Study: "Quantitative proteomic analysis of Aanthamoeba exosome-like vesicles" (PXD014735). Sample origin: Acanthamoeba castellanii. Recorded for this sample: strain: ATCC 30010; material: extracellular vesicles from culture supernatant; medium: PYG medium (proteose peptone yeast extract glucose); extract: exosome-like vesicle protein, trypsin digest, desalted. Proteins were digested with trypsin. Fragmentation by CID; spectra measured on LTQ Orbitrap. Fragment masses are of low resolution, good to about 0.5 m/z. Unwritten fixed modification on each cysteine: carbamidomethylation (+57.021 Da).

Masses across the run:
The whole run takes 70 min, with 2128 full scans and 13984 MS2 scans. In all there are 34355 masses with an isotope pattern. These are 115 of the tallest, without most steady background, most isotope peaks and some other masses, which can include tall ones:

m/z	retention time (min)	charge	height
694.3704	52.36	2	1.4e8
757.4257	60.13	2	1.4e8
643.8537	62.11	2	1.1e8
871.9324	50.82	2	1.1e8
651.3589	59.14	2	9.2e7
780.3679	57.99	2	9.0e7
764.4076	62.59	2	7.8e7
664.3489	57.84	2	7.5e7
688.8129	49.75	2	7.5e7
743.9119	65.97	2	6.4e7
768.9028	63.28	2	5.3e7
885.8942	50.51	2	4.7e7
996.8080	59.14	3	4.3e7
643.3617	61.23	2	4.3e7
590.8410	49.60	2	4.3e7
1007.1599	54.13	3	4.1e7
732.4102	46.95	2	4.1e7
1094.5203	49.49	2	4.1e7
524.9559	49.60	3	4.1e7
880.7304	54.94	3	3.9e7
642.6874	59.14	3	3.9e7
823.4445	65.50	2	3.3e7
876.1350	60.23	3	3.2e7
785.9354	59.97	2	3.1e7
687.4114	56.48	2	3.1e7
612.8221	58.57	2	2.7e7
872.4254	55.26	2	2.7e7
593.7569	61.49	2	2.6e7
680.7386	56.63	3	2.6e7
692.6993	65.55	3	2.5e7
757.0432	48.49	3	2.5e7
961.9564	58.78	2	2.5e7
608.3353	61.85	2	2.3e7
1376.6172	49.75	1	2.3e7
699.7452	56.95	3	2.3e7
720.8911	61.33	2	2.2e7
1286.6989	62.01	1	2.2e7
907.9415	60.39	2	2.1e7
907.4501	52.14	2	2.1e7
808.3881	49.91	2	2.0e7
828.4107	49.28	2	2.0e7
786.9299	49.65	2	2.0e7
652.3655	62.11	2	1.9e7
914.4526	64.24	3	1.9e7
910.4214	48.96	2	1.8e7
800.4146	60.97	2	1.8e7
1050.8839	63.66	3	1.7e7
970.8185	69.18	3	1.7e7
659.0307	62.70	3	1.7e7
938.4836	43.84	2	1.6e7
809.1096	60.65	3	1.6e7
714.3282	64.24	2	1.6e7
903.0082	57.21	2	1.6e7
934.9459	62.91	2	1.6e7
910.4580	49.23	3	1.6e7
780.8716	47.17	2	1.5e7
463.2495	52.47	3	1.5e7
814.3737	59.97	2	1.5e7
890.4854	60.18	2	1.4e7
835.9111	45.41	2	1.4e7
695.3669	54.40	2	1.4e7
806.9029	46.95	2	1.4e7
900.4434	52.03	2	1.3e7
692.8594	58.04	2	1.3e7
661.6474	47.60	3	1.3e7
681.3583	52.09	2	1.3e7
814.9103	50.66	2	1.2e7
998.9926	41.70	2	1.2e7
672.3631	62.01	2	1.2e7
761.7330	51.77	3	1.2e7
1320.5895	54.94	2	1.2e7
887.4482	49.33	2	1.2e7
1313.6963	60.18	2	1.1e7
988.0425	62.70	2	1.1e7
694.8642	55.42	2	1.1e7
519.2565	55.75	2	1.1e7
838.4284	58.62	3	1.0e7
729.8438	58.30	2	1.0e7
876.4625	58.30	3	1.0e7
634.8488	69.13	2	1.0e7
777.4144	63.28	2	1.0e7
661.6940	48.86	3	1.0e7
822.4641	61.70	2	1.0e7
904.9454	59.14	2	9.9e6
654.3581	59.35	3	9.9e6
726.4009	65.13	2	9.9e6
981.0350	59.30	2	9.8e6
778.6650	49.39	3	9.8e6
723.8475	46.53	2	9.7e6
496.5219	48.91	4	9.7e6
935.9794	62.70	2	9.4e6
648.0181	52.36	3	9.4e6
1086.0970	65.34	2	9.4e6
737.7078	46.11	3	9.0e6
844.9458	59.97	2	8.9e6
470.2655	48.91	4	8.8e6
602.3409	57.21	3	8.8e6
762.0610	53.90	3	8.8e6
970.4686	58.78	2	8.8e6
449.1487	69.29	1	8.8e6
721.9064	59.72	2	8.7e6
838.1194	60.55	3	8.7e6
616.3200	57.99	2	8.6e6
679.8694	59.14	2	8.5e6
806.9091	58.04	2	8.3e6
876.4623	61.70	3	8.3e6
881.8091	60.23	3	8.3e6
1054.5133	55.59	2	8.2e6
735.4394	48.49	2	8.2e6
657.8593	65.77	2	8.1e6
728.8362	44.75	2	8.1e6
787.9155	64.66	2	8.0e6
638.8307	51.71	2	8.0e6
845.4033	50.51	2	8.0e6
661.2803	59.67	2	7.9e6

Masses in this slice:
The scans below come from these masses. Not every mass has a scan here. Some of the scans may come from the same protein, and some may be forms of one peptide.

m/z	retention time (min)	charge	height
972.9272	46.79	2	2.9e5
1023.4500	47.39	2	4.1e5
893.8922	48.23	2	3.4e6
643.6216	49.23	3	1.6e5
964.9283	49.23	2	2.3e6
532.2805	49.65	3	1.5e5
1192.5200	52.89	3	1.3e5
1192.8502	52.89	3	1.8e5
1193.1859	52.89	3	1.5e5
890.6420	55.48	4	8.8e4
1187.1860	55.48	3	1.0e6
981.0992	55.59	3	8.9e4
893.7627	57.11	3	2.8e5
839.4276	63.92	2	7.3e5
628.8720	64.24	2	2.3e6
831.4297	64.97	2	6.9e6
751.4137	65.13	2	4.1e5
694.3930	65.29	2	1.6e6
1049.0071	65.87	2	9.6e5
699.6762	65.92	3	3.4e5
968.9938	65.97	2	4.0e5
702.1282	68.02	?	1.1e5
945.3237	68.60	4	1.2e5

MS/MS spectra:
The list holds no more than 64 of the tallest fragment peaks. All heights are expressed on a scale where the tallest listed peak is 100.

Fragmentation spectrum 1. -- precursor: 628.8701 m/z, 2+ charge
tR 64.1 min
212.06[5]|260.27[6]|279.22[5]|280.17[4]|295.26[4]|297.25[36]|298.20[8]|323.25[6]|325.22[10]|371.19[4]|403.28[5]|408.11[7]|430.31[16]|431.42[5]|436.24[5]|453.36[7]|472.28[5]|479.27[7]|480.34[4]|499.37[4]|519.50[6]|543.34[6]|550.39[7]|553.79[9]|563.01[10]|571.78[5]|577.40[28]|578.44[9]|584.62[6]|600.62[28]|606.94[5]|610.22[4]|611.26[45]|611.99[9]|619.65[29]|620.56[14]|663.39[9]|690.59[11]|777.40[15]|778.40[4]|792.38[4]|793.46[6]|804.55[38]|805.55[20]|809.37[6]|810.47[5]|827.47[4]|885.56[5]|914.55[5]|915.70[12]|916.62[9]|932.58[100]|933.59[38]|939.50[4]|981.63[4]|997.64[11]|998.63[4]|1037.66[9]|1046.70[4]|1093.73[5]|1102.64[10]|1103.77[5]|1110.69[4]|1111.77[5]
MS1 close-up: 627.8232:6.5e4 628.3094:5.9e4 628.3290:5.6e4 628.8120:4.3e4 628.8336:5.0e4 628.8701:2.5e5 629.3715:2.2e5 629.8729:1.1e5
Match: GPGIQNLFGLLK - very high, 99%
Source protein: Inosineuridine preferring nucleoside hydrolase family protein (ACA1_101060, L8GG65)
Fragment matches: 212.06 = b3; 260.27 = y2; 297.25 = a4; 325.22 = b4; 430.31 = y4; 431.42 = y4 isotope; 436.24 = b5-NH3; 453.36 = b5; 577.40 = y5; 578.44 = y5 isotope; 600.62 = y11++; 619.65 = precursor-H2O++; 663.39 = b7-NH3; 690.59 = y6; 804.55 = y7; 805.55 = y7 isotope; 809.37 = b8-H2O; 827.47 = b8; 914.55 = y8-H2O; 932.58 = y8; 933.59 = y8 isotope; 997.64 = b10; 998.63 = b10 isotope; 1093.73 = b11-NH3; 1102.64 = y10; 1103.77 = y10 isotope; 1110.69 = b11

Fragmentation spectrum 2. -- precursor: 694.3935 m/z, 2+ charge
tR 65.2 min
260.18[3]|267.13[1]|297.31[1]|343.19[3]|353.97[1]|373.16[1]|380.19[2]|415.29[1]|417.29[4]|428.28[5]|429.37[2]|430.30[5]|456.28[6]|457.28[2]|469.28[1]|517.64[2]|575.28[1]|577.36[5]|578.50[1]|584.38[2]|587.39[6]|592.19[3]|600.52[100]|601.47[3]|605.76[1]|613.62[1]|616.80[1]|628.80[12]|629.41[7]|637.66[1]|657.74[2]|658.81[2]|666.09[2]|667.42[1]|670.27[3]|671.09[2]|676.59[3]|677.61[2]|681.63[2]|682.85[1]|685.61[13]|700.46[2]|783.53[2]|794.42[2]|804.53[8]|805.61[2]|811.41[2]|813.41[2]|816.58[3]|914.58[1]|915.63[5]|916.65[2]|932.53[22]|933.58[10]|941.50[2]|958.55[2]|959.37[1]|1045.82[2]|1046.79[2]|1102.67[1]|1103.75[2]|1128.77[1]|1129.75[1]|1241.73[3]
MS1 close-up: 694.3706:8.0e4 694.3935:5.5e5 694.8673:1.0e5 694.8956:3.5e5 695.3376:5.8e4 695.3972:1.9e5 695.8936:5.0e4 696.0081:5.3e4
Relative to scan 1, this peptide measures about 131.05 Da heavier. Shared peaks include that scan's y2, y4, y5, y7, y8 and y11++. Moved by the same mass: scan 1's b3 to 343.19 (b4 here), b4 to 456.28 (b5 here), b8 to 958.55 (b9 here), b11 to 1241.73 (b12 here).
Match: MGPGIQNLFGLLK - very high, 99%
Source protein: Inosineuridine preferring nucleoside hydrolase family protein (ACA1_101060, L8GG65)
Fragment matches: 260.18 = y2; 343.19 = b4; 428.28 = a5; 430.30 = y4; 456.28 = b5; 457.28 = b5 isotope; 577.36 = y5; 578.50 = y5 isotope; 600.52 = y11++; 628.80 = y12++; 670.27 = a7; 685.61 = precursor-H2O++; 783.53 = a8; 794.42 = b8-NH3; 804.53 = y7; 805.61 = y7 isotope; 811.41 = b8; 915.63 = y8-NH3; 916.65 = y8-NH3 isotope; 932.53 = y8; 933.58 = y8 isotope; 958.55 = b9; 959.37 = b9 isotope; 1241.73 = b12

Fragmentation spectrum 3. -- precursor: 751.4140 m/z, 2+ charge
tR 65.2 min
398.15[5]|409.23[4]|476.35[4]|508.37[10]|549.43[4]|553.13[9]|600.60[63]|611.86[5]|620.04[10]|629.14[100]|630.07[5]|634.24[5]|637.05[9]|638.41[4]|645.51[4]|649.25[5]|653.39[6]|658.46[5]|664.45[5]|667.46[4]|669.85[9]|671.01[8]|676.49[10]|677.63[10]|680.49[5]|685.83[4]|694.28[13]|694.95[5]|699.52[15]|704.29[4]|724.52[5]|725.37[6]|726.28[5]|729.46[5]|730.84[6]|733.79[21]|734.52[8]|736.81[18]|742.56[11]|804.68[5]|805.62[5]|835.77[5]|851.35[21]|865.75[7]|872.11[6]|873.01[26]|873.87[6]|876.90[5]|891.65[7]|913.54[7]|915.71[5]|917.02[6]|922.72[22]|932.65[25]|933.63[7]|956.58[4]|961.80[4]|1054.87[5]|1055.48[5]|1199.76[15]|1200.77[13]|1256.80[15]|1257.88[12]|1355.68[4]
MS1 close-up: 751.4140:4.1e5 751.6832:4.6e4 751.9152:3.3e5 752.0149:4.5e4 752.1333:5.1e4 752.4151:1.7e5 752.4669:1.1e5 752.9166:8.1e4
Compared with scan 2, the neutral mass is about 114.04 Da heavier. Recurring here: scan 2's y7, y8, y11++ and y12++. Moved by the same mass: scan 2's b12 to 1355.68 (b13 here).
Match: NMGPGIQNLFGLLK - high, 85%
Source protein: Inosineuridine preferring nucleoside hydrolase family protein (ACA1_101060, L8GG65)
Fragment matches: 553.13 = b6-NH3; 600.60 = y11++; 629.14 = y12++; 680.49 = b7-H2O; 742.56 = precursor-H2O++; 804.68 = y7; 932.65 = y8; 933.63 = y8 isotope; 1055.48 = b10-NH3; 1199.76 = y11; 1200.77 = y11 isotope; 1256.80 = y12; 1257.88 = y12 isotope; 1355.68 = b13

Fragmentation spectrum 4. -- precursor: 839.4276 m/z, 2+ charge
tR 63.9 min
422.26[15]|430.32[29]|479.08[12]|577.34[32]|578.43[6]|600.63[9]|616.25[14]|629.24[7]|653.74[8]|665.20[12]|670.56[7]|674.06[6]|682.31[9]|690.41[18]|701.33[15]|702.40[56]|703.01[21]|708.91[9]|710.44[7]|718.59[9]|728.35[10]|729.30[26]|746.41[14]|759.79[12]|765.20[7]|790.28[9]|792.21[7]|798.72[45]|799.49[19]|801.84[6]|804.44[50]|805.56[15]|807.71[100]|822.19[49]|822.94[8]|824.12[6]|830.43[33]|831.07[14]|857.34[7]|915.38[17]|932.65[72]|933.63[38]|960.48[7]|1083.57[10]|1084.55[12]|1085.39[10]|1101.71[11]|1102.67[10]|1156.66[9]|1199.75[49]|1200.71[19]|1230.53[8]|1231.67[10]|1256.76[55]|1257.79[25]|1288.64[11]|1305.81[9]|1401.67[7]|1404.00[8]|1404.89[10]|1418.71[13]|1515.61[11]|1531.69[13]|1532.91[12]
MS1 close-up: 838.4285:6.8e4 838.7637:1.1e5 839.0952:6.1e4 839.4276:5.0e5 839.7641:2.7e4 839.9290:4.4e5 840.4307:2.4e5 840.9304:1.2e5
Relative to scan 3, the neutral mass is about 176.03 Da heavier. Recurring here: that scan's y7, y8, y11, y11++, y12 and y12++. Moved by the same mass: that scan's b13 to 1531.69 (b14 here).
Match: CNM[Oxidation]GPGIQNLFGLLK - very high, 99%
Source protein: Inosineuridine preferring nucleoside hydrolase family protein (ACA1_101060, L8GG65)
Fragment matches: 422.26 = b3; 430.32 = y4; 479.08 = b4; 577.34 = y5; 578.43 = y5 isotope; 600.63 = y11++; 616.25 = b6-NH3; 629.24 = y12++; 690.41 = y6; 702.40 = y13++; 728.35 = b7-H2O; 729.30 = b7-NH3; 746.41 = b7; 804.44 = y7; 805.56 = y7 isotope; 830.43 = precursor-H2O++; 857.34 = b8-NH3; 932.65 = y8; 933.63 = y8 isotope; 960.48 = a9; 1083.57 = b10-H2O; 1084.55 = b10-NH3; 1085.39 = b10-NH3 isotope; 1101.71 = b10; 1199.75 = y11; 1200.71 = y11 isotope; 1230.53 = b11-H2O; 1231.67 = b11-NH3; 1256.76 = y12; 1257.79 = y12 isotope; 1288.64 = b12-NH3; 1305.81 = b12; 1401.67 = b13-NH3; 1404.00 = y13; 1418.71 = b13; 1531.69 = b14

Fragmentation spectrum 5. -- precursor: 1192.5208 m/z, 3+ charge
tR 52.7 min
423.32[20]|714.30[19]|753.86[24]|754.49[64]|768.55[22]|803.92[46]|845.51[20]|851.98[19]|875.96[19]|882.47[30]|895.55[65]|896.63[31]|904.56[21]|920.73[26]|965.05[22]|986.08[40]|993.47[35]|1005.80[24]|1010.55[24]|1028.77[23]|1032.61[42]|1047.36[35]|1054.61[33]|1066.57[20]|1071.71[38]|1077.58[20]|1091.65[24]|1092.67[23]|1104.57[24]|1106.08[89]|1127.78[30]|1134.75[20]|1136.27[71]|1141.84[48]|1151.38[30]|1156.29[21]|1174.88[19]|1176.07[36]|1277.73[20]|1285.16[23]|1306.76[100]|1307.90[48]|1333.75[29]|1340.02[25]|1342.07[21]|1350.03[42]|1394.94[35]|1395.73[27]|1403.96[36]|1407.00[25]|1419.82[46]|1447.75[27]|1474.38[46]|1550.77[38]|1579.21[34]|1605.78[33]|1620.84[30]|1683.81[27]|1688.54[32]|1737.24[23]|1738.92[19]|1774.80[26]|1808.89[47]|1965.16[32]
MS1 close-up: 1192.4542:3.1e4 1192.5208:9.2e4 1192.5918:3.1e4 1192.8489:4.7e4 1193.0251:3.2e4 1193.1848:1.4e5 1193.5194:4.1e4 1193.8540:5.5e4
Match: FM[Oxidation]DRDDVPVWAGEAYASTEIDSGNYSCTFQK - high, 90%
Source protein: Inosineuridine preferring nucleoside hydrolase family protein (ACA1_101060, L8GG65)
Fragment matches: 875.96 = b15-H2O++; 895.55 = b7; 896.63 = b7 isotope; 904.56 = y16++; 920.73 = b16++; 986.08 = y17++; 1005.80 = b18-H2O++; 1047.36 = y8; 1091.65 = b9; 1104.57 = y9; 1277.73 = b10; 1306.76 = y11; 1307.90 = y11 isotope; 1394.94 = b25-H2O++; 1403.96 = b25++; 1419.82 = y12; 1605.78 = b14

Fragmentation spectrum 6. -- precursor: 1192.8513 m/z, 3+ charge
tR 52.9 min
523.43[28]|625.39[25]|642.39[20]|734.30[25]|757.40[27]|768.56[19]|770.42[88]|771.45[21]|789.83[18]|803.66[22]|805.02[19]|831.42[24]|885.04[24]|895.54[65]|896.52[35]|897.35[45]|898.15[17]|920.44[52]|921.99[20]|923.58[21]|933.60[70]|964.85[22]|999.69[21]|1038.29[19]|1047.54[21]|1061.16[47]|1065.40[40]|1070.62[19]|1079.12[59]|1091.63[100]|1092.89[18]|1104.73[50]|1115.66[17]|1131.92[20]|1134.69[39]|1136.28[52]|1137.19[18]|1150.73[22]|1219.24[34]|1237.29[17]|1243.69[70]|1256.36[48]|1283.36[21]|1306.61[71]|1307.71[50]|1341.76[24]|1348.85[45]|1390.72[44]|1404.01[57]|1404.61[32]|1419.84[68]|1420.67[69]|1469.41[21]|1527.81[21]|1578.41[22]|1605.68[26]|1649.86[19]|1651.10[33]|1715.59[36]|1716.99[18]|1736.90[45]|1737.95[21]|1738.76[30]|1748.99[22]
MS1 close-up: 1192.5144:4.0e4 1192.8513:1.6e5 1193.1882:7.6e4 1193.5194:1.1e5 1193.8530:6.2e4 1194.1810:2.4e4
Match: FM[Oxidation]DRDDVPVWAGEAYASTEIDSGNYSCTFQK isolated at M+1 - very high, 98%
Source protein: Inosineuridine preferring nucleoside hydrolase family protein (ACA1_101060, L8GG65)
Fragment matches: 523.43 = y4; 770.42 = y6; 771.45 = y6 isotope; 803.66 = b14++; 885.04 = b15++; 895.54 = b7; 896.52 = b7 isotope; 920.44 = b16++; 933.60 = y7; 1047.54 = y8; 1079.12 = b19++; 1091.63 = b9; 1104.73 = y9; 1256.36 = b23-H2O++; 1306.61 = y11; 1307.71 = y11 isotope; 1348.85 = b11; 1390.72 = y25++; 1404.01 = b25++; 1419.84 = y12; 1420.67 = y12 isotope; 1605.68 = b14; 1649.86 = y14; 1651.10 = b29++; 1715.59 = b30++; 1736.90 = y15; 1737.95 = y15 isotope

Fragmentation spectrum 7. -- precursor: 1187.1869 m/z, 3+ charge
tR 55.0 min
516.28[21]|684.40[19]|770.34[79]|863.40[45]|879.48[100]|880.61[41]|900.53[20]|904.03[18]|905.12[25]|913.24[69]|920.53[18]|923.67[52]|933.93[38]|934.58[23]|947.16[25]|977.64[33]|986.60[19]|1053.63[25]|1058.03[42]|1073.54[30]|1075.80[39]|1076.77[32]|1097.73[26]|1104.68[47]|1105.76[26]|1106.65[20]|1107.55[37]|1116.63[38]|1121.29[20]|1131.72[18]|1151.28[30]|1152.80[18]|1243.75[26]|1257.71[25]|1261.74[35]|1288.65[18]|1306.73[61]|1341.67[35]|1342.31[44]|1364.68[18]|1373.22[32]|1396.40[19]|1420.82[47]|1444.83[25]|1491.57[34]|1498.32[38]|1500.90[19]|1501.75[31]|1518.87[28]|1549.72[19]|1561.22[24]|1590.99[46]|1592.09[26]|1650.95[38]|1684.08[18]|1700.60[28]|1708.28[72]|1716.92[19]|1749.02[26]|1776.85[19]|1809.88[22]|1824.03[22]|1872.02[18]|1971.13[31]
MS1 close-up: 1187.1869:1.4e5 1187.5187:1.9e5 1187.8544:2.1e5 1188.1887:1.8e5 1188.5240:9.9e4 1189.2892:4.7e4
Against scan 5, the neutral mass is about 16.00 Da lighter. The peaks in common include that scan's y9 and y11. Shifted by that mass: that scan's b7 to 879.48, b10 to 1261.74.
Match: FMDRDDVPVWAGEAYASTEIDSGNYSCTFQK - high, 90%
Source protein: Inosineuridine preferring nucleoside hydrolase family protein (ACA1_101060, L8GG65)
Fragment matches: 770.34 = y6; 879.48 = b7; 880.61 = b7 isotope; 947.16 = b17-H2O++; 1104.68 = y9; 1105.76 = y9 isotope; 1261.74 = b10; 1288.65 = y11-H2O; 1306.73 = y11; 1500.90 = b13-H2O; 1501.75 = b13-NH3; 1518.87 = b13; 1824.03 = b16; 1971.13 = y17

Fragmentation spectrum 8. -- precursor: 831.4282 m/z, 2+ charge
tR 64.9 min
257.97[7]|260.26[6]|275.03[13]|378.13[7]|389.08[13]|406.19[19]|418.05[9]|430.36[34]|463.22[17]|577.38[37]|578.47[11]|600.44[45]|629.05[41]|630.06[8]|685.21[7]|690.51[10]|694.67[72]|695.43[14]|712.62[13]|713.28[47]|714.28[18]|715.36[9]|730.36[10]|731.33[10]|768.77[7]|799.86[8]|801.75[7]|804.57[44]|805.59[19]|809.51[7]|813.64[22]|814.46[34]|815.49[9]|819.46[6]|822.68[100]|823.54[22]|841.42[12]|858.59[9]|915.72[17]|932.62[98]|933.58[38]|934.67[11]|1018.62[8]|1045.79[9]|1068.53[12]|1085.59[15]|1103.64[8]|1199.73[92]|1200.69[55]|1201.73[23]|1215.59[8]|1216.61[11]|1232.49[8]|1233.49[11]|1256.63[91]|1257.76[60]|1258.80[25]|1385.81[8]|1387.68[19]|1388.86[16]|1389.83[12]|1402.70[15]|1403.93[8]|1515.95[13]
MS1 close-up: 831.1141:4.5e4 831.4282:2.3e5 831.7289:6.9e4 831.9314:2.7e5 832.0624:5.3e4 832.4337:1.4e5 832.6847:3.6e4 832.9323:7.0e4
Compared with scan 4, the neutral mass is about 16.00 Da lighter. The peaks in common include that scan's y5, y6, y7, y8, y11, y11++, y12 and y12++. Moved by the same mass: that scan's b3 to 406.19, b4 to 463.22, b7 to 730.36, b10 to 1085.59, b13 to 1402.70.
Match: CNMGPGIQNLFGLLK - very high, 99%
Source protein: Inosineuridine preferring nucleoside hydrolase family protein (ACA1_101060, L8GG65)
Fragment matches: 257.97 = b2-NH3; 260.26 = y2; 275.03 = b2; 378.13 = a3; 389.08 = b3-NH3; 406.19 = b3; 430.36 = y4; 463.22 = b4; 577.38 = y5; 578.47 = y5 isotope; 600.44 = y11++; 629.05 = y12++; 690.51 = y6; 694.67 = y13++; 713.28 = b7-NH3; 714.28 = b7-NH3 isotope; 730.36 = b7; 804.57 = y7; 805.59 = y7 isotope; 822.68 = precursor-H2O++; 841.42 = b8-NH3; 932.62 = y8; 933.58 = y8 isotope; 1045.79 = y9; 1068.53 = b10-NH3; 1085.59 = b10; 1199.73 = y11; 1200.69 = y11 isotope; 1215.59 = b11-NH3; 1232.49 = b11; 1256.63 = y12; 1257.76 = y12 isotope; 1385.81 = b13-NH3; 1387.68 = y13; 1388.86 = y13 isotope; 1402.70 = b13

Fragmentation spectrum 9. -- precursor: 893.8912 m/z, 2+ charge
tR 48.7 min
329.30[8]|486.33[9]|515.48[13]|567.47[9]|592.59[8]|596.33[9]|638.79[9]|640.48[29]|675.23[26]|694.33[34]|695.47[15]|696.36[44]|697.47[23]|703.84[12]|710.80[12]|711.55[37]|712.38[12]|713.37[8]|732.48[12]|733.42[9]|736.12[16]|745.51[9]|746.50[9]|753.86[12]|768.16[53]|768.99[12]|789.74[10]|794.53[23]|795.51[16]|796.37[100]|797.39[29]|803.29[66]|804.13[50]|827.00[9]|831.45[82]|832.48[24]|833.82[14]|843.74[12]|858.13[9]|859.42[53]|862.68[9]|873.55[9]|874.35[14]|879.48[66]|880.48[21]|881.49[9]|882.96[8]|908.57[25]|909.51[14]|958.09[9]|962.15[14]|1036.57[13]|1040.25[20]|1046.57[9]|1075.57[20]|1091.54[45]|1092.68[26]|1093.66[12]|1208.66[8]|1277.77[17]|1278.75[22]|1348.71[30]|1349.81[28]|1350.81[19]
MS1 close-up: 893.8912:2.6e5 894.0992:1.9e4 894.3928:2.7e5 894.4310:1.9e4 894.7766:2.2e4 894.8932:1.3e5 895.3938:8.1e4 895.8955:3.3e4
Match: FM[Oxidation]DRDDVPVWAGEAY - low, 60%; else FMDRDDVP[Oxidation]VWAGEAY - very low, 20%; else FMDRDDVPVW[Oxidation]AGEAY - very low, 15%
Source protein: Inosineuridine preferring nucleoside hydrolase family protein (ACA1_101060, L8GG65)
Fragment matches, taking the likeliest candidate: 696.36 = y6; 697.47 = y6 isotope; 768.16 = b13++; 796.37 = b6; 797.39 = b6 isotope; 803.29 = b14++; 1091.54 = b9; 1092.68 = b9 isotope; 1277.77 = b10; 1348.71 = b11; 1349.81 = b11 isotope

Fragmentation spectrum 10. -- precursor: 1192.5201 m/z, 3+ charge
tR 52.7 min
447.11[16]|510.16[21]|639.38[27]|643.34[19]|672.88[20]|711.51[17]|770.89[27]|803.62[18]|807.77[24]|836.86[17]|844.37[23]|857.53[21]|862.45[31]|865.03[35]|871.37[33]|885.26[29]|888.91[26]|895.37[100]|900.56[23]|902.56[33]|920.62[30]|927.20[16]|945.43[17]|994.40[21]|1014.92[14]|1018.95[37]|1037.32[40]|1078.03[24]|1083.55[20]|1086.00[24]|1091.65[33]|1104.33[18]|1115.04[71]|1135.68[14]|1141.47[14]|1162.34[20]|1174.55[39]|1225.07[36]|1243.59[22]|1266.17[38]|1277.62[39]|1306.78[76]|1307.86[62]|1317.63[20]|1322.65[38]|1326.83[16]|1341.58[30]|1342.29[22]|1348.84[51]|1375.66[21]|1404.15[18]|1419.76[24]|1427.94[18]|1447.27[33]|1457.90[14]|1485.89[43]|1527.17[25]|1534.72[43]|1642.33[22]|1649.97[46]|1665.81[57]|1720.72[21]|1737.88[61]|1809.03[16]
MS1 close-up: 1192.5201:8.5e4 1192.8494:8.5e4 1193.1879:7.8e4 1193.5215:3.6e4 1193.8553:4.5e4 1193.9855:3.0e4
The same precursor as scan 5 and at about the same time. Shared peaks include scan 5's b7, b9, b10, b16++, y11 and y12.
Match: FM[Oxidation]DRDDVPVWAGEAYASTEIDSGNYSCTFQK - very high, 98%
Source protein: Inosineuridine preferring nucleoside hydrolase family protein (ACA1_101060, L8GG65)
Fragment matches: 639.38 = b10++; 803.62 = b14++; 885.26 = b15++; 895.37 = b7; 920.62 = b16++; 1014.92 = b18++; 1086.00 = y19++; 1091.65 = b9; 1135.68 = b20++; 1277.62 = b10; 1306.78 = y11; 1307.86 = y11 isotope; 1341.58 = y24++; 1348.84 = b11; 1419.76 = y12; 1447.27 = b26++; 1527.17 = b27++; 1534.72 = b13; 1642.33 = b29-H2O++; 1649.97 = y14

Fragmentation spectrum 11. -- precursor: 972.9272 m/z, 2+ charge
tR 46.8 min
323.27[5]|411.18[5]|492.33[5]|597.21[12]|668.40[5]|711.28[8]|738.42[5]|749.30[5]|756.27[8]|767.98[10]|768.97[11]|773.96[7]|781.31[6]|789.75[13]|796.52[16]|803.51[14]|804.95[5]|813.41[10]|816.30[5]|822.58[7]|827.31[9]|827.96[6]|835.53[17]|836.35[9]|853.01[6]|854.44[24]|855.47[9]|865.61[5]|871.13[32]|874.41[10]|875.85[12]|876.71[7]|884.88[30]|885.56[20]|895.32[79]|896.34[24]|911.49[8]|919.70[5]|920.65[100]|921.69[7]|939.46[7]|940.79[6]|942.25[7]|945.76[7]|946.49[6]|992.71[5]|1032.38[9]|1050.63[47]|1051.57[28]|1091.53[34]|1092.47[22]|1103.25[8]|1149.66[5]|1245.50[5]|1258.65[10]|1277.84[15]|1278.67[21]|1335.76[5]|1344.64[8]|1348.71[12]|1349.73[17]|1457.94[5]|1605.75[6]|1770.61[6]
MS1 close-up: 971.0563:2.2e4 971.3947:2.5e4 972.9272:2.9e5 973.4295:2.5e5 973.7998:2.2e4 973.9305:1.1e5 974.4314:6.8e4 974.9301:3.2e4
Against scan 10, the neutral mass is about 1630.70 Da lighter. Shared peaks include that scan's b7, b9, b10, b11, b14++, b15++ and b16++.
Match: FM[Oxidation]DRDDVPVWAGEAYAS - very high, 99%
Source protein: Inosineuridine preferring nucleoside hydrolase family protein (ACA1_101060, L8GG65)
Fragment matches: 323.27 = y3-NH3; 411.18 = y4; 597.21 = y6; 668.40 = y7; 767.98 = b13++; 796.52 = b6; 803.51 = b14++; 854.44 = y8; 855.47 = y8 isotope; 884.88 = b15++; 895.32 = b7; 896.34 = b7 isotope; 920.65 = b16++; 992.71 = b8; 1050.63 = y10; 1051.57 = y10 isotope; 1091.53 = b9; 1092.47 = b9 isotope; 1149.66 = y11; 1277.84 = b10; 1348.71 = b11; 1605.75 = b14

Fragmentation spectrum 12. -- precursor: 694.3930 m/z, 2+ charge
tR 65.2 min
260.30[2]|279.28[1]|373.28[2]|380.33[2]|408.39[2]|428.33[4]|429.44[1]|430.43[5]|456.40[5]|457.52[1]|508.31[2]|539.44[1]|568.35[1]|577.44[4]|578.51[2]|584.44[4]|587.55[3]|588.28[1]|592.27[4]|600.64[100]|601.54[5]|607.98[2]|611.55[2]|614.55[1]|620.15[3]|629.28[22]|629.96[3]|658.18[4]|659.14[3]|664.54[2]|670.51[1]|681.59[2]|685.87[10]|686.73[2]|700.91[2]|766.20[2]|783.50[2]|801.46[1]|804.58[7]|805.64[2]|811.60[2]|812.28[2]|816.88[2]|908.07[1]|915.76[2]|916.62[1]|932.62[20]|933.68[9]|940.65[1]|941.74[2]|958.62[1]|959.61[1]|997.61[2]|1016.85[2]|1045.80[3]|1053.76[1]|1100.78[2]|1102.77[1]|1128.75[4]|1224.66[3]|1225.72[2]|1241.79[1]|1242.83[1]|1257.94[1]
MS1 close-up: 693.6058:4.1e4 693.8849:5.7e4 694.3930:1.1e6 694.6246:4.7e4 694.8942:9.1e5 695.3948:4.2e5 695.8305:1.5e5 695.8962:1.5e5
The same precursor as scan 2 and at about the same time. Shared peaks include that scan's b5, y4, y5, y7, y8, y11++ and y12++.
Match: MGPGIQNLFGLLK - very high, 99%
Source protein: Inosineuridine preferring nucleoside hydrolase family protein (ACA1_101060, L8GG65)
Fragment matches: 428.33 = a5; 430.43 = y4; 456.40 = b5; 457.52 = b5 isotope; 577.44 = y5; 584.44 = b6; 600.64 = y11++; 629.28 = y12++; 783.50 = a8; 804.58 = y7; 805.64 = y7 isotope; 932.62 = y8; 933.68 = y8 isotope; 1045.80 = y9; 1128.75 = b11

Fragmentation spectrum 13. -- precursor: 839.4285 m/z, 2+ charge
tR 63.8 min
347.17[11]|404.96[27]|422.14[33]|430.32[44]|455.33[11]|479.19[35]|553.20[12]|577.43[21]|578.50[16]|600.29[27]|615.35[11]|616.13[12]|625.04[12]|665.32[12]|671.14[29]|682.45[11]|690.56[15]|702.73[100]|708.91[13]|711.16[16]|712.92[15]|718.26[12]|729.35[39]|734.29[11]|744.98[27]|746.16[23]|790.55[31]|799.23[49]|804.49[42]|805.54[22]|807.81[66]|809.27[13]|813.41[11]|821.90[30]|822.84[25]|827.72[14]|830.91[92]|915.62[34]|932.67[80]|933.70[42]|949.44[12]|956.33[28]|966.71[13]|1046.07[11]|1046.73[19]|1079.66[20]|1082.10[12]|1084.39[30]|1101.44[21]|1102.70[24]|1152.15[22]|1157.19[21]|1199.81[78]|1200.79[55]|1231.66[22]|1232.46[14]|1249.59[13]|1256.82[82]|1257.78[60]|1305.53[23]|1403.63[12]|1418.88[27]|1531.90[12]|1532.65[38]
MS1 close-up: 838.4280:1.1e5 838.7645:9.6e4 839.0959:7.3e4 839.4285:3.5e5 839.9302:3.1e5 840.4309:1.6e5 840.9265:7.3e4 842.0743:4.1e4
The same precursor as scan 4 and at about the same time. Recurring here: scan 4's y4, y5, y6, y7, y8, y11, y12 and y13++.
Match: CNM[Oxidation]GPGIQNLFGLLK - very high, 99%
Source protein: Inosineuridine preferring nucleoside hydrolase family protein (ACA1_101060, L8GG65)
Fragment matches: 422.14 = b3; 430.32 = y4; 479.19 = b4; 577.43 = y5; 615.35 = b6-H2O; 690.56 = y6; 702.73 = y13++; 729.35 = b7-NH3; 804.49 = y7; 805.54 = y7 isotope; 830.91 = precursor-H2O++; 915.62 = y8-NH3; 932.67 = y8; 933.70 = y8 isotope; 1101.44 = b10; 1102.70 = y10; 1199.81 = y11; 1200.79 = y11 isotope; 1231.66 = b11-NH3; 1232.46 = b11-NH3 isotope; 1256.82 = y12; 1257.78 = y12 isotope; 1305.53 = b12; 1531.90 = b14

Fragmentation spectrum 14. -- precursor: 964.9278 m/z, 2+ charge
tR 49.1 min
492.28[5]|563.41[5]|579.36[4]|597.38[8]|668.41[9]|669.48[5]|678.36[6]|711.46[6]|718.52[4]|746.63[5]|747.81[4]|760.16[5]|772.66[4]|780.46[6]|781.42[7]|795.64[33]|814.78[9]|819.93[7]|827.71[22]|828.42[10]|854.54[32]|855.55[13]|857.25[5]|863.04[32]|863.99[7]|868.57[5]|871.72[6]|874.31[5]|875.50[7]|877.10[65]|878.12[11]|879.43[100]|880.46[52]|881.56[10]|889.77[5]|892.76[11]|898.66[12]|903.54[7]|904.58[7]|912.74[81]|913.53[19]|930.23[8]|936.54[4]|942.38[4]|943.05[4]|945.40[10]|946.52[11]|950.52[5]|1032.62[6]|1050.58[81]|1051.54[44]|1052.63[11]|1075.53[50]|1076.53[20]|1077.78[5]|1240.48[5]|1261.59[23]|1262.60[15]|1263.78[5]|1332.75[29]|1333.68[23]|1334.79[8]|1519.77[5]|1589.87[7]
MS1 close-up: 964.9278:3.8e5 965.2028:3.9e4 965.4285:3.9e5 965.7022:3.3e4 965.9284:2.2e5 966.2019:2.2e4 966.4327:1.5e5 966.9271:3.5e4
Compared with scan 11, this peptide measures about 16.00 Da lighter. Shared peaks include scan 11's y6, y7, y8 and y10. Shifted by that mass: scan 11's b6 to 780.46, b7 to 879.43, b9 to 1075.53, b10 to 1261.59, b11 to 1332.75.
Match: FMDRDDVPVWAGEAYAS - very high, 99%
Source protein: Inosineuridine preferring nucleoside hydrolase family protein (ACA1_101060, L8GG65)
Fragment matches: 579.36 = y6-H2O; 597.38 = y6; 668.41 = y7; 669.48 = y7 isotope; 780.46 = b6; 795.64 = b14++; 854.54 = y8; 855.55 = y8 isotope; 877.10 = b15++; 879.43 = b7; 880.46 = b7 isotope; 912.74 = b16++; 1032.62 = y10-H2O; 1050.58 = y10; 1051.54 = y10 isotope; 1075.53 = b9; 1076.53 = b9 isotope; 1261.59 = b10; 1262.60 = b10 isotope; 1332.75 = b11; 1333.68 = b11 isotope; 1589.87 = b14

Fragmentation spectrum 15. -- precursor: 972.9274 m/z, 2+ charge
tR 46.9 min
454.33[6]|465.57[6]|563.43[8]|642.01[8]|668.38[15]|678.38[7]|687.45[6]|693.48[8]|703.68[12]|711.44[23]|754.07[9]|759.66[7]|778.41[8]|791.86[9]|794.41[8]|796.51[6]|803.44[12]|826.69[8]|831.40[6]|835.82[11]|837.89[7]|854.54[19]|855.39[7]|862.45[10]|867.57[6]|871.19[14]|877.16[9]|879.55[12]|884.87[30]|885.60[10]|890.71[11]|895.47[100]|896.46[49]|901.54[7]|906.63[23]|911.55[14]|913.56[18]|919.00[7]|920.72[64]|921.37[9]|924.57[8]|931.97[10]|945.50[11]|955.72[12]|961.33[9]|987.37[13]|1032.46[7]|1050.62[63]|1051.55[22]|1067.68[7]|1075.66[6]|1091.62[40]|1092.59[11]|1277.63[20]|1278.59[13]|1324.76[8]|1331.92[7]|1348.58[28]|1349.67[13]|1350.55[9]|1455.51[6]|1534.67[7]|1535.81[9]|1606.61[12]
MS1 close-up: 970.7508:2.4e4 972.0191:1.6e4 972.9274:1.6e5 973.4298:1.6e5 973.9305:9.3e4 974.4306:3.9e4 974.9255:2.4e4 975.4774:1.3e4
Same precursor as scan 11 and at about the same time. The peaks in common include that scan's b10, b11, b14++, b15++, b16++, y7, y8 and y10.
Match: FM[Oxidation]DRDDVPVWAGEAYAS - very high, 99%
Source protein: Inosineuridine preferring nucleoside hydrolase family protein (ACA1_101060, L8GG65)
Fragment matches: 668.38 = y7; 778.41 = b6-H2O; 796.51 = b6; 803.44 = b14++; 854.54 = y8; 855.39 = y8 isotope; 867.57 = a7; 884.87 = b15++; 895.47 = b7; 896.46 = b7 isotope; 920.72 = b16++; 1032.46 = y10-H2O; 1050.62 = y10; 1051.55 = y10 isotope; 1091.62 = b9; 1092.59 = b9 isotope; 1277.63 = b10; 1278.59 = b10 isotope; 1348.58 = b11; 1349.67 = b11 isotope; 1534.67 = b13; 1535.81 = y14

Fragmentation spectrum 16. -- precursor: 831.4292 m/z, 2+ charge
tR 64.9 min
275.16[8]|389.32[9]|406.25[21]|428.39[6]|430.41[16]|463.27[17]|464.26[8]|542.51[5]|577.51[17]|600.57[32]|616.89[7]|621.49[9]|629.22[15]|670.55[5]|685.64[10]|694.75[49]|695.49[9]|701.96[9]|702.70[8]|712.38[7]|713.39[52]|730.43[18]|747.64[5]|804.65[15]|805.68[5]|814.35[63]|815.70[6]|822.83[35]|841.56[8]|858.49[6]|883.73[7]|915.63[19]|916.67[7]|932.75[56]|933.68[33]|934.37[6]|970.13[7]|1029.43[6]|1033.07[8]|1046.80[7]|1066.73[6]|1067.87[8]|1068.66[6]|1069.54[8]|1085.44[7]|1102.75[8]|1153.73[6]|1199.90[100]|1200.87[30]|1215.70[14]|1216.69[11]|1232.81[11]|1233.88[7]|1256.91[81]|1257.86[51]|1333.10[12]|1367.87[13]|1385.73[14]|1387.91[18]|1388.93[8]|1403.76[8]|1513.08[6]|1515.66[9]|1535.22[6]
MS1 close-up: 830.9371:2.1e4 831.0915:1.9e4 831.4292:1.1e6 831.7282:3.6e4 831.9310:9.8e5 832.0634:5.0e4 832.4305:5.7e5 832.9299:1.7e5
The same precursor as scan 8 and at about the same time. Shared peaks include that scan's y7, y8, y11, y11++, y12, y12++, y13 and y13++.
Match: CNMGPGIQNLFGLLK - very high, 99%
Source protein: Inosineuridine preferring nucleoside hydrolase family protein (ACA1_101060, L8GG65)
Fragment matches: 275.16 = b2; 389.32 = b3-NH3; 406.25 = b3; 430.41 = y4; 463.27 = b4; 577.51 = y5; 600.57 = y11++; 629.22 = y12++; 694.75 = y13++; 712.38 = b7-H2O; 713.39 = b7-NH3; 730.43 = b7; 804.65 = y7; 805.68 = y7 isotope; 822.83 = precursor-H2O++; 858.49 = b8; 915.63 = y8-NH3; 916.67 = y8-NH3 isotope; 932.75 = y8; 933.68 = y8 isotope; 1102.75 = y10; 1199.90 = y11; 1200.87 = y11 isotope; 1215.70 = b11-NH3; 1216.69 = b11-NH3 isotope; 1232.81 = b11; 1233.88 = b11 isotope; 1256.91 = y12; 1257.86 = y12 isotope; 1385.73 = b13-NH3; 1387.91 = y13; 1388.93 = y13 isotope

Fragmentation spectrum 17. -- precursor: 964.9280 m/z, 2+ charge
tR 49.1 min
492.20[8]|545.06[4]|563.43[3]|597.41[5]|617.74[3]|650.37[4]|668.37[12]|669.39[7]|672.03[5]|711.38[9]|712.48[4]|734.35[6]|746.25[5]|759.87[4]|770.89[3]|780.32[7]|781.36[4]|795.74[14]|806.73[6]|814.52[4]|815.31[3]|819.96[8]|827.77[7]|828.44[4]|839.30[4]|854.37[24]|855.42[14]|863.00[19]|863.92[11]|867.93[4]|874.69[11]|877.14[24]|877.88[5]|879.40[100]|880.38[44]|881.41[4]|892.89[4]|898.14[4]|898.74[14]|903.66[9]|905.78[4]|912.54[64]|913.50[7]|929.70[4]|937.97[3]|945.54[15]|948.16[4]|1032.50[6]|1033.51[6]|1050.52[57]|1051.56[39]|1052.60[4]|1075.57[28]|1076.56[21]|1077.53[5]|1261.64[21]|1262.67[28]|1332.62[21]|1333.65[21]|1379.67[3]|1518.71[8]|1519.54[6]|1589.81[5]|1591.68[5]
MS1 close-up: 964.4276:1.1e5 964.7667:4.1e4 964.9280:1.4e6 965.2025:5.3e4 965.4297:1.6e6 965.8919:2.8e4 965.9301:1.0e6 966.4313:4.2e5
The same precursor as scan 14 and at about the same time. The peaks in common include scan 14's b11, b14, b15++, b16++, y6, y7, y8 and y10.
Match: FMDRDDVPVWAGEAYAS - very high, 99%
Source protein: Inosineuridine preferring nucleoside hydrolase family protein (ACA1_101060, L8GG65)
Fragment matches: 597.41 = y6; 650.37 = y7-H2O; 668.37 = y7; 669.39 = y7 isotope; 780.32 = b6; 781.36 = b6 isotope; 854.37 = y8; 855.42 = y8 isotope; 877.14 = b15++; 879.40 = b7; 880.38 = b7 isotope; 912.54 = b16++; 1032.50 = y10-H2O; 1050.52 = y10; 1051.56 = y10 isotope; 1075.57 = b9; 1076.56 = b9 isotope; 1261.64 = b10; 1332.62 = b11; 1333.65 = b11 isotope; 1379.67 = y13; 1589.81 = b14

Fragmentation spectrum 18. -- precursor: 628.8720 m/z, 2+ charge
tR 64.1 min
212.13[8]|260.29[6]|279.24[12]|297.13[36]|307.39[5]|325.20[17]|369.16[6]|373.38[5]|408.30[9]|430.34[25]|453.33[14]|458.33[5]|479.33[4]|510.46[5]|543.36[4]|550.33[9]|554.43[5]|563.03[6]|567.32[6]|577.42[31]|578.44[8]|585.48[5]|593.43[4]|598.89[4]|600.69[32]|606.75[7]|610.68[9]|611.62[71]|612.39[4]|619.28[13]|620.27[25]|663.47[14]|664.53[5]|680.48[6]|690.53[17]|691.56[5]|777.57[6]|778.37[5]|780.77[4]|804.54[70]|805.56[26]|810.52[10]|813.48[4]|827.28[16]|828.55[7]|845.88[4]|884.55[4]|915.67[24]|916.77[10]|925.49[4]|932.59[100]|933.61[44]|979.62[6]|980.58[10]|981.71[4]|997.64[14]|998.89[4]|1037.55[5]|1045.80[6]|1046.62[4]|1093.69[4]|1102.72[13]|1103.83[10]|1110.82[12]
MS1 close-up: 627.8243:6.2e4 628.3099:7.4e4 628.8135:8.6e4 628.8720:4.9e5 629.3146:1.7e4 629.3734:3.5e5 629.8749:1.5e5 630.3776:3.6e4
The same precursor as scan 1 and at about the same time. Recurring here: scan 1's y2, y4, y5, y6, y7, y8, y10 and y11++.
Match: GPGIQNLFGLLK - very high, 99%
Source protein: Inosineuridine preferring nucleoside hydrolase family protein (ACA1_101060, L8GG65)
Fragment matches: 212.13 = b3; 260.29 = y2; 325.20 = b4; 373.38 = y3; 430.34 = y4; 453.33 = b5; 550.33 = b6-NH3; 567.32 = b6; 577.42 = y5; 578.44 = y5 isotope; 600.69 = y11++; 663.47 = b7-NH3; 664.53 = b7-NH3 isotope; 680.48 = b7; 690.53 = y6; 691.56 = y6 isotope; 804.54 = y7; 805.56 = y7 isotope; 810.52 = b8-NH3; 884.55 = b9; 915.67 = y8-NH3; 916.77 = y8-NH3 isotope; 932.59 = y8; 933.61 = y8 isotope; 979.62 = b10-H2O; 980.58 = b10-NH3; 981.71 = b10-NH3 isotope; 997.64 = b10; 1045.80 = y9; 1046.62 = y9 isotope; 1093.69 = b11-NH3; 1102.72 = y10; 1103.83 = y10 isotope; 1110.82 = b11

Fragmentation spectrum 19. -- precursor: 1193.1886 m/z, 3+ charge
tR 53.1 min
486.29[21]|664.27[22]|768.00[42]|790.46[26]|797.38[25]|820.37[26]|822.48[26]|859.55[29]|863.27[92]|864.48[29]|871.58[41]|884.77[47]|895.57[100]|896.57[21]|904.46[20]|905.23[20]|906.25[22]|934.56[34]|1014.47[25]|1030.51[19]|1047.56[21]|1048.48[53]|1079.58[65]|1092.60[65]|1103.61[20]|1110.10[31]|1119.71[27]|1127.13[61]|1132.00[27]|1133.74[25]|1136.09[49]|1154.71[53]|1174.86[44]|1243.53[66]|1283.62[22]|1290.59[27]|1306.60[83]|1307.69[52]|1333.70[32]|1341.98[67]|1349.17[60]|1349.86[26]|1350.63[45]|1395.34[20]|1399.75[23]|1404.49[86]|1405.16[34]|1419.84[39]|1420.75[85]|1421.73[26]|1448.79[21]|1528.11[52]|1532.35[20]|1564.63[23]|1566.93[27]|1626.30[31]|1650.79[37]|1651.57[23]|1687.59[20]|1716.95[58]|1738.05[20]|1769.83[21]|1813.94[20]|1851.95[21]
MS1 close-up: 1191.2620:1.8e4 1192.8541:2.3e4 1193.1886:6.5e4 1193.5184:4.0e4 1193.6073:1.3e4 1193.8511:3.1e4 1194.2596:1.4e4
Match: FM[Oxidation]DRDDVPVWAGEAYASTEIDSGNYSCTFQK isolated at M+2 - moderate, 75%; else FM[Oxidation]DRDDVPVWAGEAYASTEIDSGN[Deamidated]YSCTFQK isolated at M+1 - very low, 10%
Source protein: Inosineuridine preferring nucleoside hydrolase family protein (ACA1_101060, L8GG65)
Fragment matches, taking the likeliest candidate: 664.27 = b5-NH3; 768.00 = b13++; 884.77 = b15++; 895.57 = b7; 896.57 = b7 isotope; 904.46 = y16++; 1014.47 = b18++; 1030.51 = y8-NH3; 1047.56 = y8; 1243.53 = y22++; 1306.60 = y11; 1307.69 = y11 isotope; 1419.84 = y12

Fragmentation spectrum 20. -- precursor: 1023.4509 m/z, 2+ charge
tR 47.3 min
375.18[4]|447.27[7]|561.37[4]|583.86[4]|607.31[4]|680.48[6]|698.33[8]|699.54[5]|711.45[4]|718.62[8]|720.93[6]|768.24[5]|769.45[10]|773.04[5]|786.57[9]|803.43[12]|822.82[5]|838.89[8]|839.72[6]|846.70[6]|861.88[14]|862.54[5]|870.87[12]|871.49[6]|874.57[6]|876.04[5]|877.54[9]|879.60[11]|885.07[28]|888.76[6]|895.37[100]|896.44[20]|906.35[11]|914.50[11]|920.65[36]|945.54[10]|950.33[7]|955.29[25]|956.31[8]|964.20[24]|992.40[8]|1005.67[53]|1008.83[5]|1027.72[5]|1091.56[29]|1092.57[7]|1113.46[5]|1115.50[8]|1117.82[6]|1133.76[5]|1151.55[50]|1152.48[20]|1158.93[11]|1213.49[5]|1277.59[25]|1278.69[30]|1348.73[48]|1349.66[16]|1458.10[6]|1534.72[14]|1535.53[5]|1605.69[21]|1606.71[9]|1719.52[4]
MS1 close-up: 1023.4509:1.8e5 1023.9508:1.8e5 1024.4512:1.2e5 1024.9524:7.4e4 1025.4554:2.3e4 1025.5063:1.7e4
Compared with scan 15, this peptide measures about 101.05 Da heavier. Recurring here: that scan's b7, b9, b10, b11, b13, b14++, b15++ and b16++. Shifted by that mass: that scan's y7 to 769.45 (y8 here), y8 to 955.29 (y9 here), y10 to 1151.55 (y11 here).
Match: FM[Oxidation]DRDDVPVWAGEAYAST - very high, 99%
Source protein: Inosineuridine preferring nucleoside hydrolase family protein (ACA1_101060, L8GG65)
Fragment matches: 698.33 = y7; 768.24 = a6; 769.45 = y8; 803.43 = b14++; 885.07 = b15++; 895.37 = b7; 896.44 = b7 isotope; 920.65 = b16++; 955.29 = y9; 956.31 = y9 isotope; 964.20 = b17++; 992.40 = b8; 1091.56 = b9; 1092.57 = b9 isotope; 1151.55 = y11; 1152.48 = y11 isotope; 1277.59 = b10; 1348.73 = b11; 1349.66 = b11 isotope; 1534.72 = b13; 1535.53 = b13 isotope; 1605.69 = b14; 1606.71 = b14 isotope

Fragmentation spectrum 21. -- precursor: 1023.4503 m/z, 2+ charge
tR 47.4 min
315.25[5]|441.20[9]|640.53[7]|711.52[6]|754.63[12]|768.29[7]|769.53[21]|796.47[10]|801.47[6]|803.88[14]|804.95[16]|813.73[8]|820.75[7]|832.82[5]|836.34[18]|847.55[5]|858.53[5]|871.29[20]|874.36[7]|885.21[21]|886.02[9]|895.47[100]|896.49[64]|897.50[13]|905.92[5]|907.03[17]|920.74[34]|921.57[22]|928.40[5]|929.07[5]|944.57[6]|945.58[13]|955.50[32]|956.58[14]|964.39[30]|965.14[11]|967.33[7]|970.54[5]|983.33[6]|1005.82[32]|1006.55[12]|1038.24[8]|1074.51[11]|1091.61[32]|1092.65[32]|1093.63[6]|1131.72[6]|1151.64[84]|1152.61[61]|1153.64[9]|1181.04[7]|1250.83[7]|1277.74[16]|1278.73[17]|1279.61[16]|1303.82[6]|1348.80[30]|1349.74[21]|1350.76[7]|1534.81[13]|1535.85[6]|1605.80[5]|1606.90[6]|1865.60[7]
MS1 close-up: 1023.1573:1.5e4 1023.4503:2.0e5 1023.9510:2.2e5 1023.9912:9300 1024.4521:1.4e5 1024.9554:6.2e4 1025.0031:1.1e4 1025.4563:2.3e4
Same precursor as scan 20 and at about the same time. Shared peaks include that scan's b11, b13, b14, b15++, b16++, y8, y9 and y11.
Match: FM[Oxidation]DRDDVPVWAGEAYAST - very high, 99%
Source protein: Inosineuridine preferring nucleoside hydrolase family protein (ACA1_101060, L8GG65)
Fragment matches: 441.20 = y4; 769.53 = y8; 796.47 = b6; 885.21 = b15++; 895.47 = b7; 896.49 = b7 isotope; 920.74 = b16++; 955.50 = y9; 956.58 = y9 isotope; 964.39 = b17++ or a8; 1074.51 = b9-NH3; 1091.61 = b9; 1151.64 = y11; 1152.61 = y11 isotope; 1250.83 = y12; 1277.74 = b10; 1348.80 = b11; 1349.74 = b11 isotope; 1534.81 = b13; 1535.85 = b13 isotope; 1605.80 = b14; 1606.90 = b14 isotope

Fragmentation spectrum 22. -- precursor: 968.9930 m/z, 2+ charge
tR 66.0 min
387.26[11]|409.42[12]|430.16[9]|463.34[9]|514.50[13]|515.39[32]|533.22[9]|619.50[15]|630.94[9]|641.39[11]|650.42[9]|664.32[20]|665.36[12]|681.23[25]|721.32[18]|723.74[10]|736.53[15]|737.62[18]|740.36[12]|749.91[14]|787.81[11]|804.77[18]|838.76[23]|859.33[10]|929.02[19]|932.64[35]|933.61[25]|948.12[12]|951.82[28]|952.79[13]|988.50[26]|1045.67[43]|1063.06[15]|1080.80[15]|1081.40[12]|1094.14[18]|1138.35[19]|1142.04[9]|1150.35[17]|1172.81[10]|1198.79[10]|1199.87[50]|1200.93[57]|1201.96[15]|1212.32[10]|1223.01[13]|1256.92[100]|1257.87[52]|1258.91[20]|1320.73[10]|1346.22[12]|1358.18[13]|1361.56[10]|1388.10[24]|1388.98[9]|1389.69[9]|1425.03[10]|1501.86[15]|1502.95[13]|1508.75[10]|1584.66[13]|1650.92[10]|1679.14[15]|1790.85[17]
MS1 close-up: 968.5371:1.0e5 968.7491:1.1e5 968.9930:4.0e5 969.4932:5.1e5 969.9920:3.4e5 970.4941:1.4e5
Against scan 16, this peptide measures about 275.13 Da heavier. The peaks in common include scan 16's y4, y7, y8, y11, y12 and y13. Moved by the same mass: scan 16's b3 to 681.23 (b6 here).
Match: AGFCNMGPGIQNLFGLLK - very high, 99%
Source protein: Inosineuridine preferring nucleoside hydrolase family protein (ACA1_101060, L8GG65)
Fragment matches: 430.16 = y4; 533.22 = b5-NH3; 664.32 = b6-NH3; 681.23 = b6; 721.32 = b7-NH3; 804.77 = y7; 932.64 = y8; 933.61 = y8 isotope; 988.50 = b10-NH3; 1045.67 = y9; 1199.87 = y11; 1256.92 = y12; 1257.87 = y12 isotope; 1388.10 = y13; 1388.98 = y13 isotope; 1501.86 = y14; 1502.95 = y14 isotope; 1790.85 = b17

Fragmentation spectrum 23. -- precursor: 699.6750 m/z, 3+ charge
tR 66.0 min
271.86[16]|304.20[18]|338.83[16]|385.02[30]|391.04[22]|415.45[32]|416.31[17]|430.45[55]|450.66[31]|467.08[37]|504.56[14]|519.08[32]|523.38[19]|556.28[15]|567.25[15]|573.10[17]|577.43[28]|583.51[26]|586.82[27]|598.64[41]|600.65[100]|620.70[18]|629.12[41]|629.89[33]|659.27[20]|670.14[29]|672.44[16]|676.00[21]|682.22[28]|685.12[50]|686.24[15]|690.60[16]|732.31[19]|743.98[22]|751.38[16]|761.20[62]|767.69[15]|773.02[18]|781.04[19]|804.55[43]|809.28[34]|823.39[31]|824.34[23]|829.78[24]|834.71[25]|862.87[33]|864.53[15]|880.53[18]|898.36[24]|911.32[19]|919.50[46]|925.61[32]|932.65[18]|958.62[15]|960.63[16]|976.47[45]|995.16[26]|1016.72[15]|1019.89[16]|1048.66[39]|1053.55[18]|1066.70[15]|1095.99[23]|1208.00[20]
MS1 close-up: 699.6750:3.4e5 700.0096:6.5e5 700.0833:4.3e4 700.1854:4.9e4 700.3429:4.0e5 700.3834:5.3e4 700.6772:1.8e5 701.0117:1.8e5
Compared with scan 22, this peptide measures about 160.03 Da heavier. Recurring here: scan 22's y4, y7 and y8.
Match: CAGFCNMGPGIQNLFGLLK - very high, 99%
Source protein: Inosineuridine preferring nucleoside hydrolase family protein (ACA1_101060, L8GG65)
Fragment matches: 430.45 = y4; 467.08 = y8++; 523.38 = y9++; 577.43 = y5; 583.51 = b11++; 600.65 = y11++; 629.12 = y12++; 672.44 = y6-H2O; 690.60 = y6; 751.38 = y14++; 761.20 = b14++; 804.55 = y7; 834.71 = b15++; 862.87 = b16++; 898.36 = b8; 919.50 = b17++; 932.65 = y8

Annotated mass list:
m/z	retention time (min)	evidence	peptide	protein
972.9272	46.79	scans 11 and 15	FM[Oxidation]DRDDVPVWAGEAYAS	Inosineuridine preferring nucleoside hydrolase family protein (L8GG65)
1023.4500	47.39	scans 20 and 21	FM[Oxidation]DRDDVPVWAGEAYAST	Inosineuridine preferring nucleoside hydrolase family protein (L8GG65)
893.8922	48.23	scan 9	FM[Oxidation]DRDDVPVWAGEAY (site uncertain)	Inosineuridine preferring nucleoside hydrolase family protein (L8GG65)
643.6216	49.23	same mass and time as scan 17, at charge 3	FMDRDDVPVWAGEAYAS	Inosineuridine preferring nucleoside hydrolase family protein (L8GG65)
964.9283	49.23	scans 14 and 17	FMDRDDVPVWAGEAYAS	Inosineuridine preferring nucleoside hydrolase family protein (L8GG65)
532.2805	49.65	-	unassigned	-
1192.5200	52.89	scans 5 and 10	FM[Oxidation]DRDDVPVWAGEAYASTEIDSGNYSCTFQK	Inosineuridine preferring nucleoside hydrolase family protein (L8GG65)
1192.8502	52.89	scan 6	FM[Oxidation]DRDDVPVWAGEAYASTEIDSGNYSCTFQK isolated at M+1	Inosineuridine preferring nucleoside hydrolase family protein (L8GG65)
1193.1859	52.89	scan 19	FM[Oxidation]DRDDVPVWAGEAYASTEIDSGNYSCTFQK isolated at M+2 (uncertain)	Inosineuridine preferring nucleoside hydrolase family protein (L8GG65)
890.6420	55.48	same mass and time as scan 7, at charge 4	FMDRDDVPVWAGEAYASTEIDSGNYSCTFQK	Inosineuridine preferring nucleoside hydrolase family protein (L8GG65)
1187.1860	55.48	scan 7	FMDRDDVPVWAGEAYASTEIDSGNYSCTFQK	Inosineuridine preferring nucleoside hydrolase family protein (L8GG65)
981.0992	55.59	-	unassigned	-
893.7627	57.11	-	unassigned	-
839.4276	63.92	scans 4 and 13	CNM[Oxidation]GPGIQNLFGLLK	Inosineuridine preferring nucleoside hydrolase family protein (L8GG65)
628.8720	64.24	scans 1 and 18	GPGIQNLFGLLK	Inosineuridine preferring nucleoside hydrolase family protein (L8GG65)
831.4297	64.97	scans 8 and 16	CNMGPGIQNLFGLLK	Inosineuridine preferring nucleoside hydrolase family protein (L8GG65)
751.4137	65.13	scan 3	NMGPGIQNLFGLLK	Inosineuridine preferring nucleoside hydrolase family protein (L8GG65)
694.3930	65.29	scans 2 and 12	MGPGIQNLFGLLK	Inosineuridine preferring nucleoside hydrolase family protein (L8GG65)
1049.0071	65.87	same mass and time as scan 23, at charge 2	CAGFCNMGPGIQNLFGLLK	Inosineuridine preferring nucleoside hydrolase family protein (L8GG65)
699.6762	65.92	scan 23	CAGFCNMGPGIQNLFGLLK	Inosineuridine preferring nucleoside hydrolase family protein (L8GG65)
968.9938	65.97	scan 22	AGFCNMGPGIQNLFGLLK	Inosineuridine preferring nucleoside hydrolase family protein (L8GG65)
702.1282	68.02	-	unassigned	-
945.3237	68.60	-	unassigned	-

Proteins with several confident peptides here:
- Scans 1, 2, 3, 4, 5, 6, 7, 8, 9, 10, 11, 12, 13, 14, 15, 16, 17, 18, 19, 20, 21, 22 and 23: 10 peptides of Inosineuridine preferring nucleoside hydrolase family protein (ACA1_101060, L8GG65). These scans cover residues 70-119 of its 340 residues.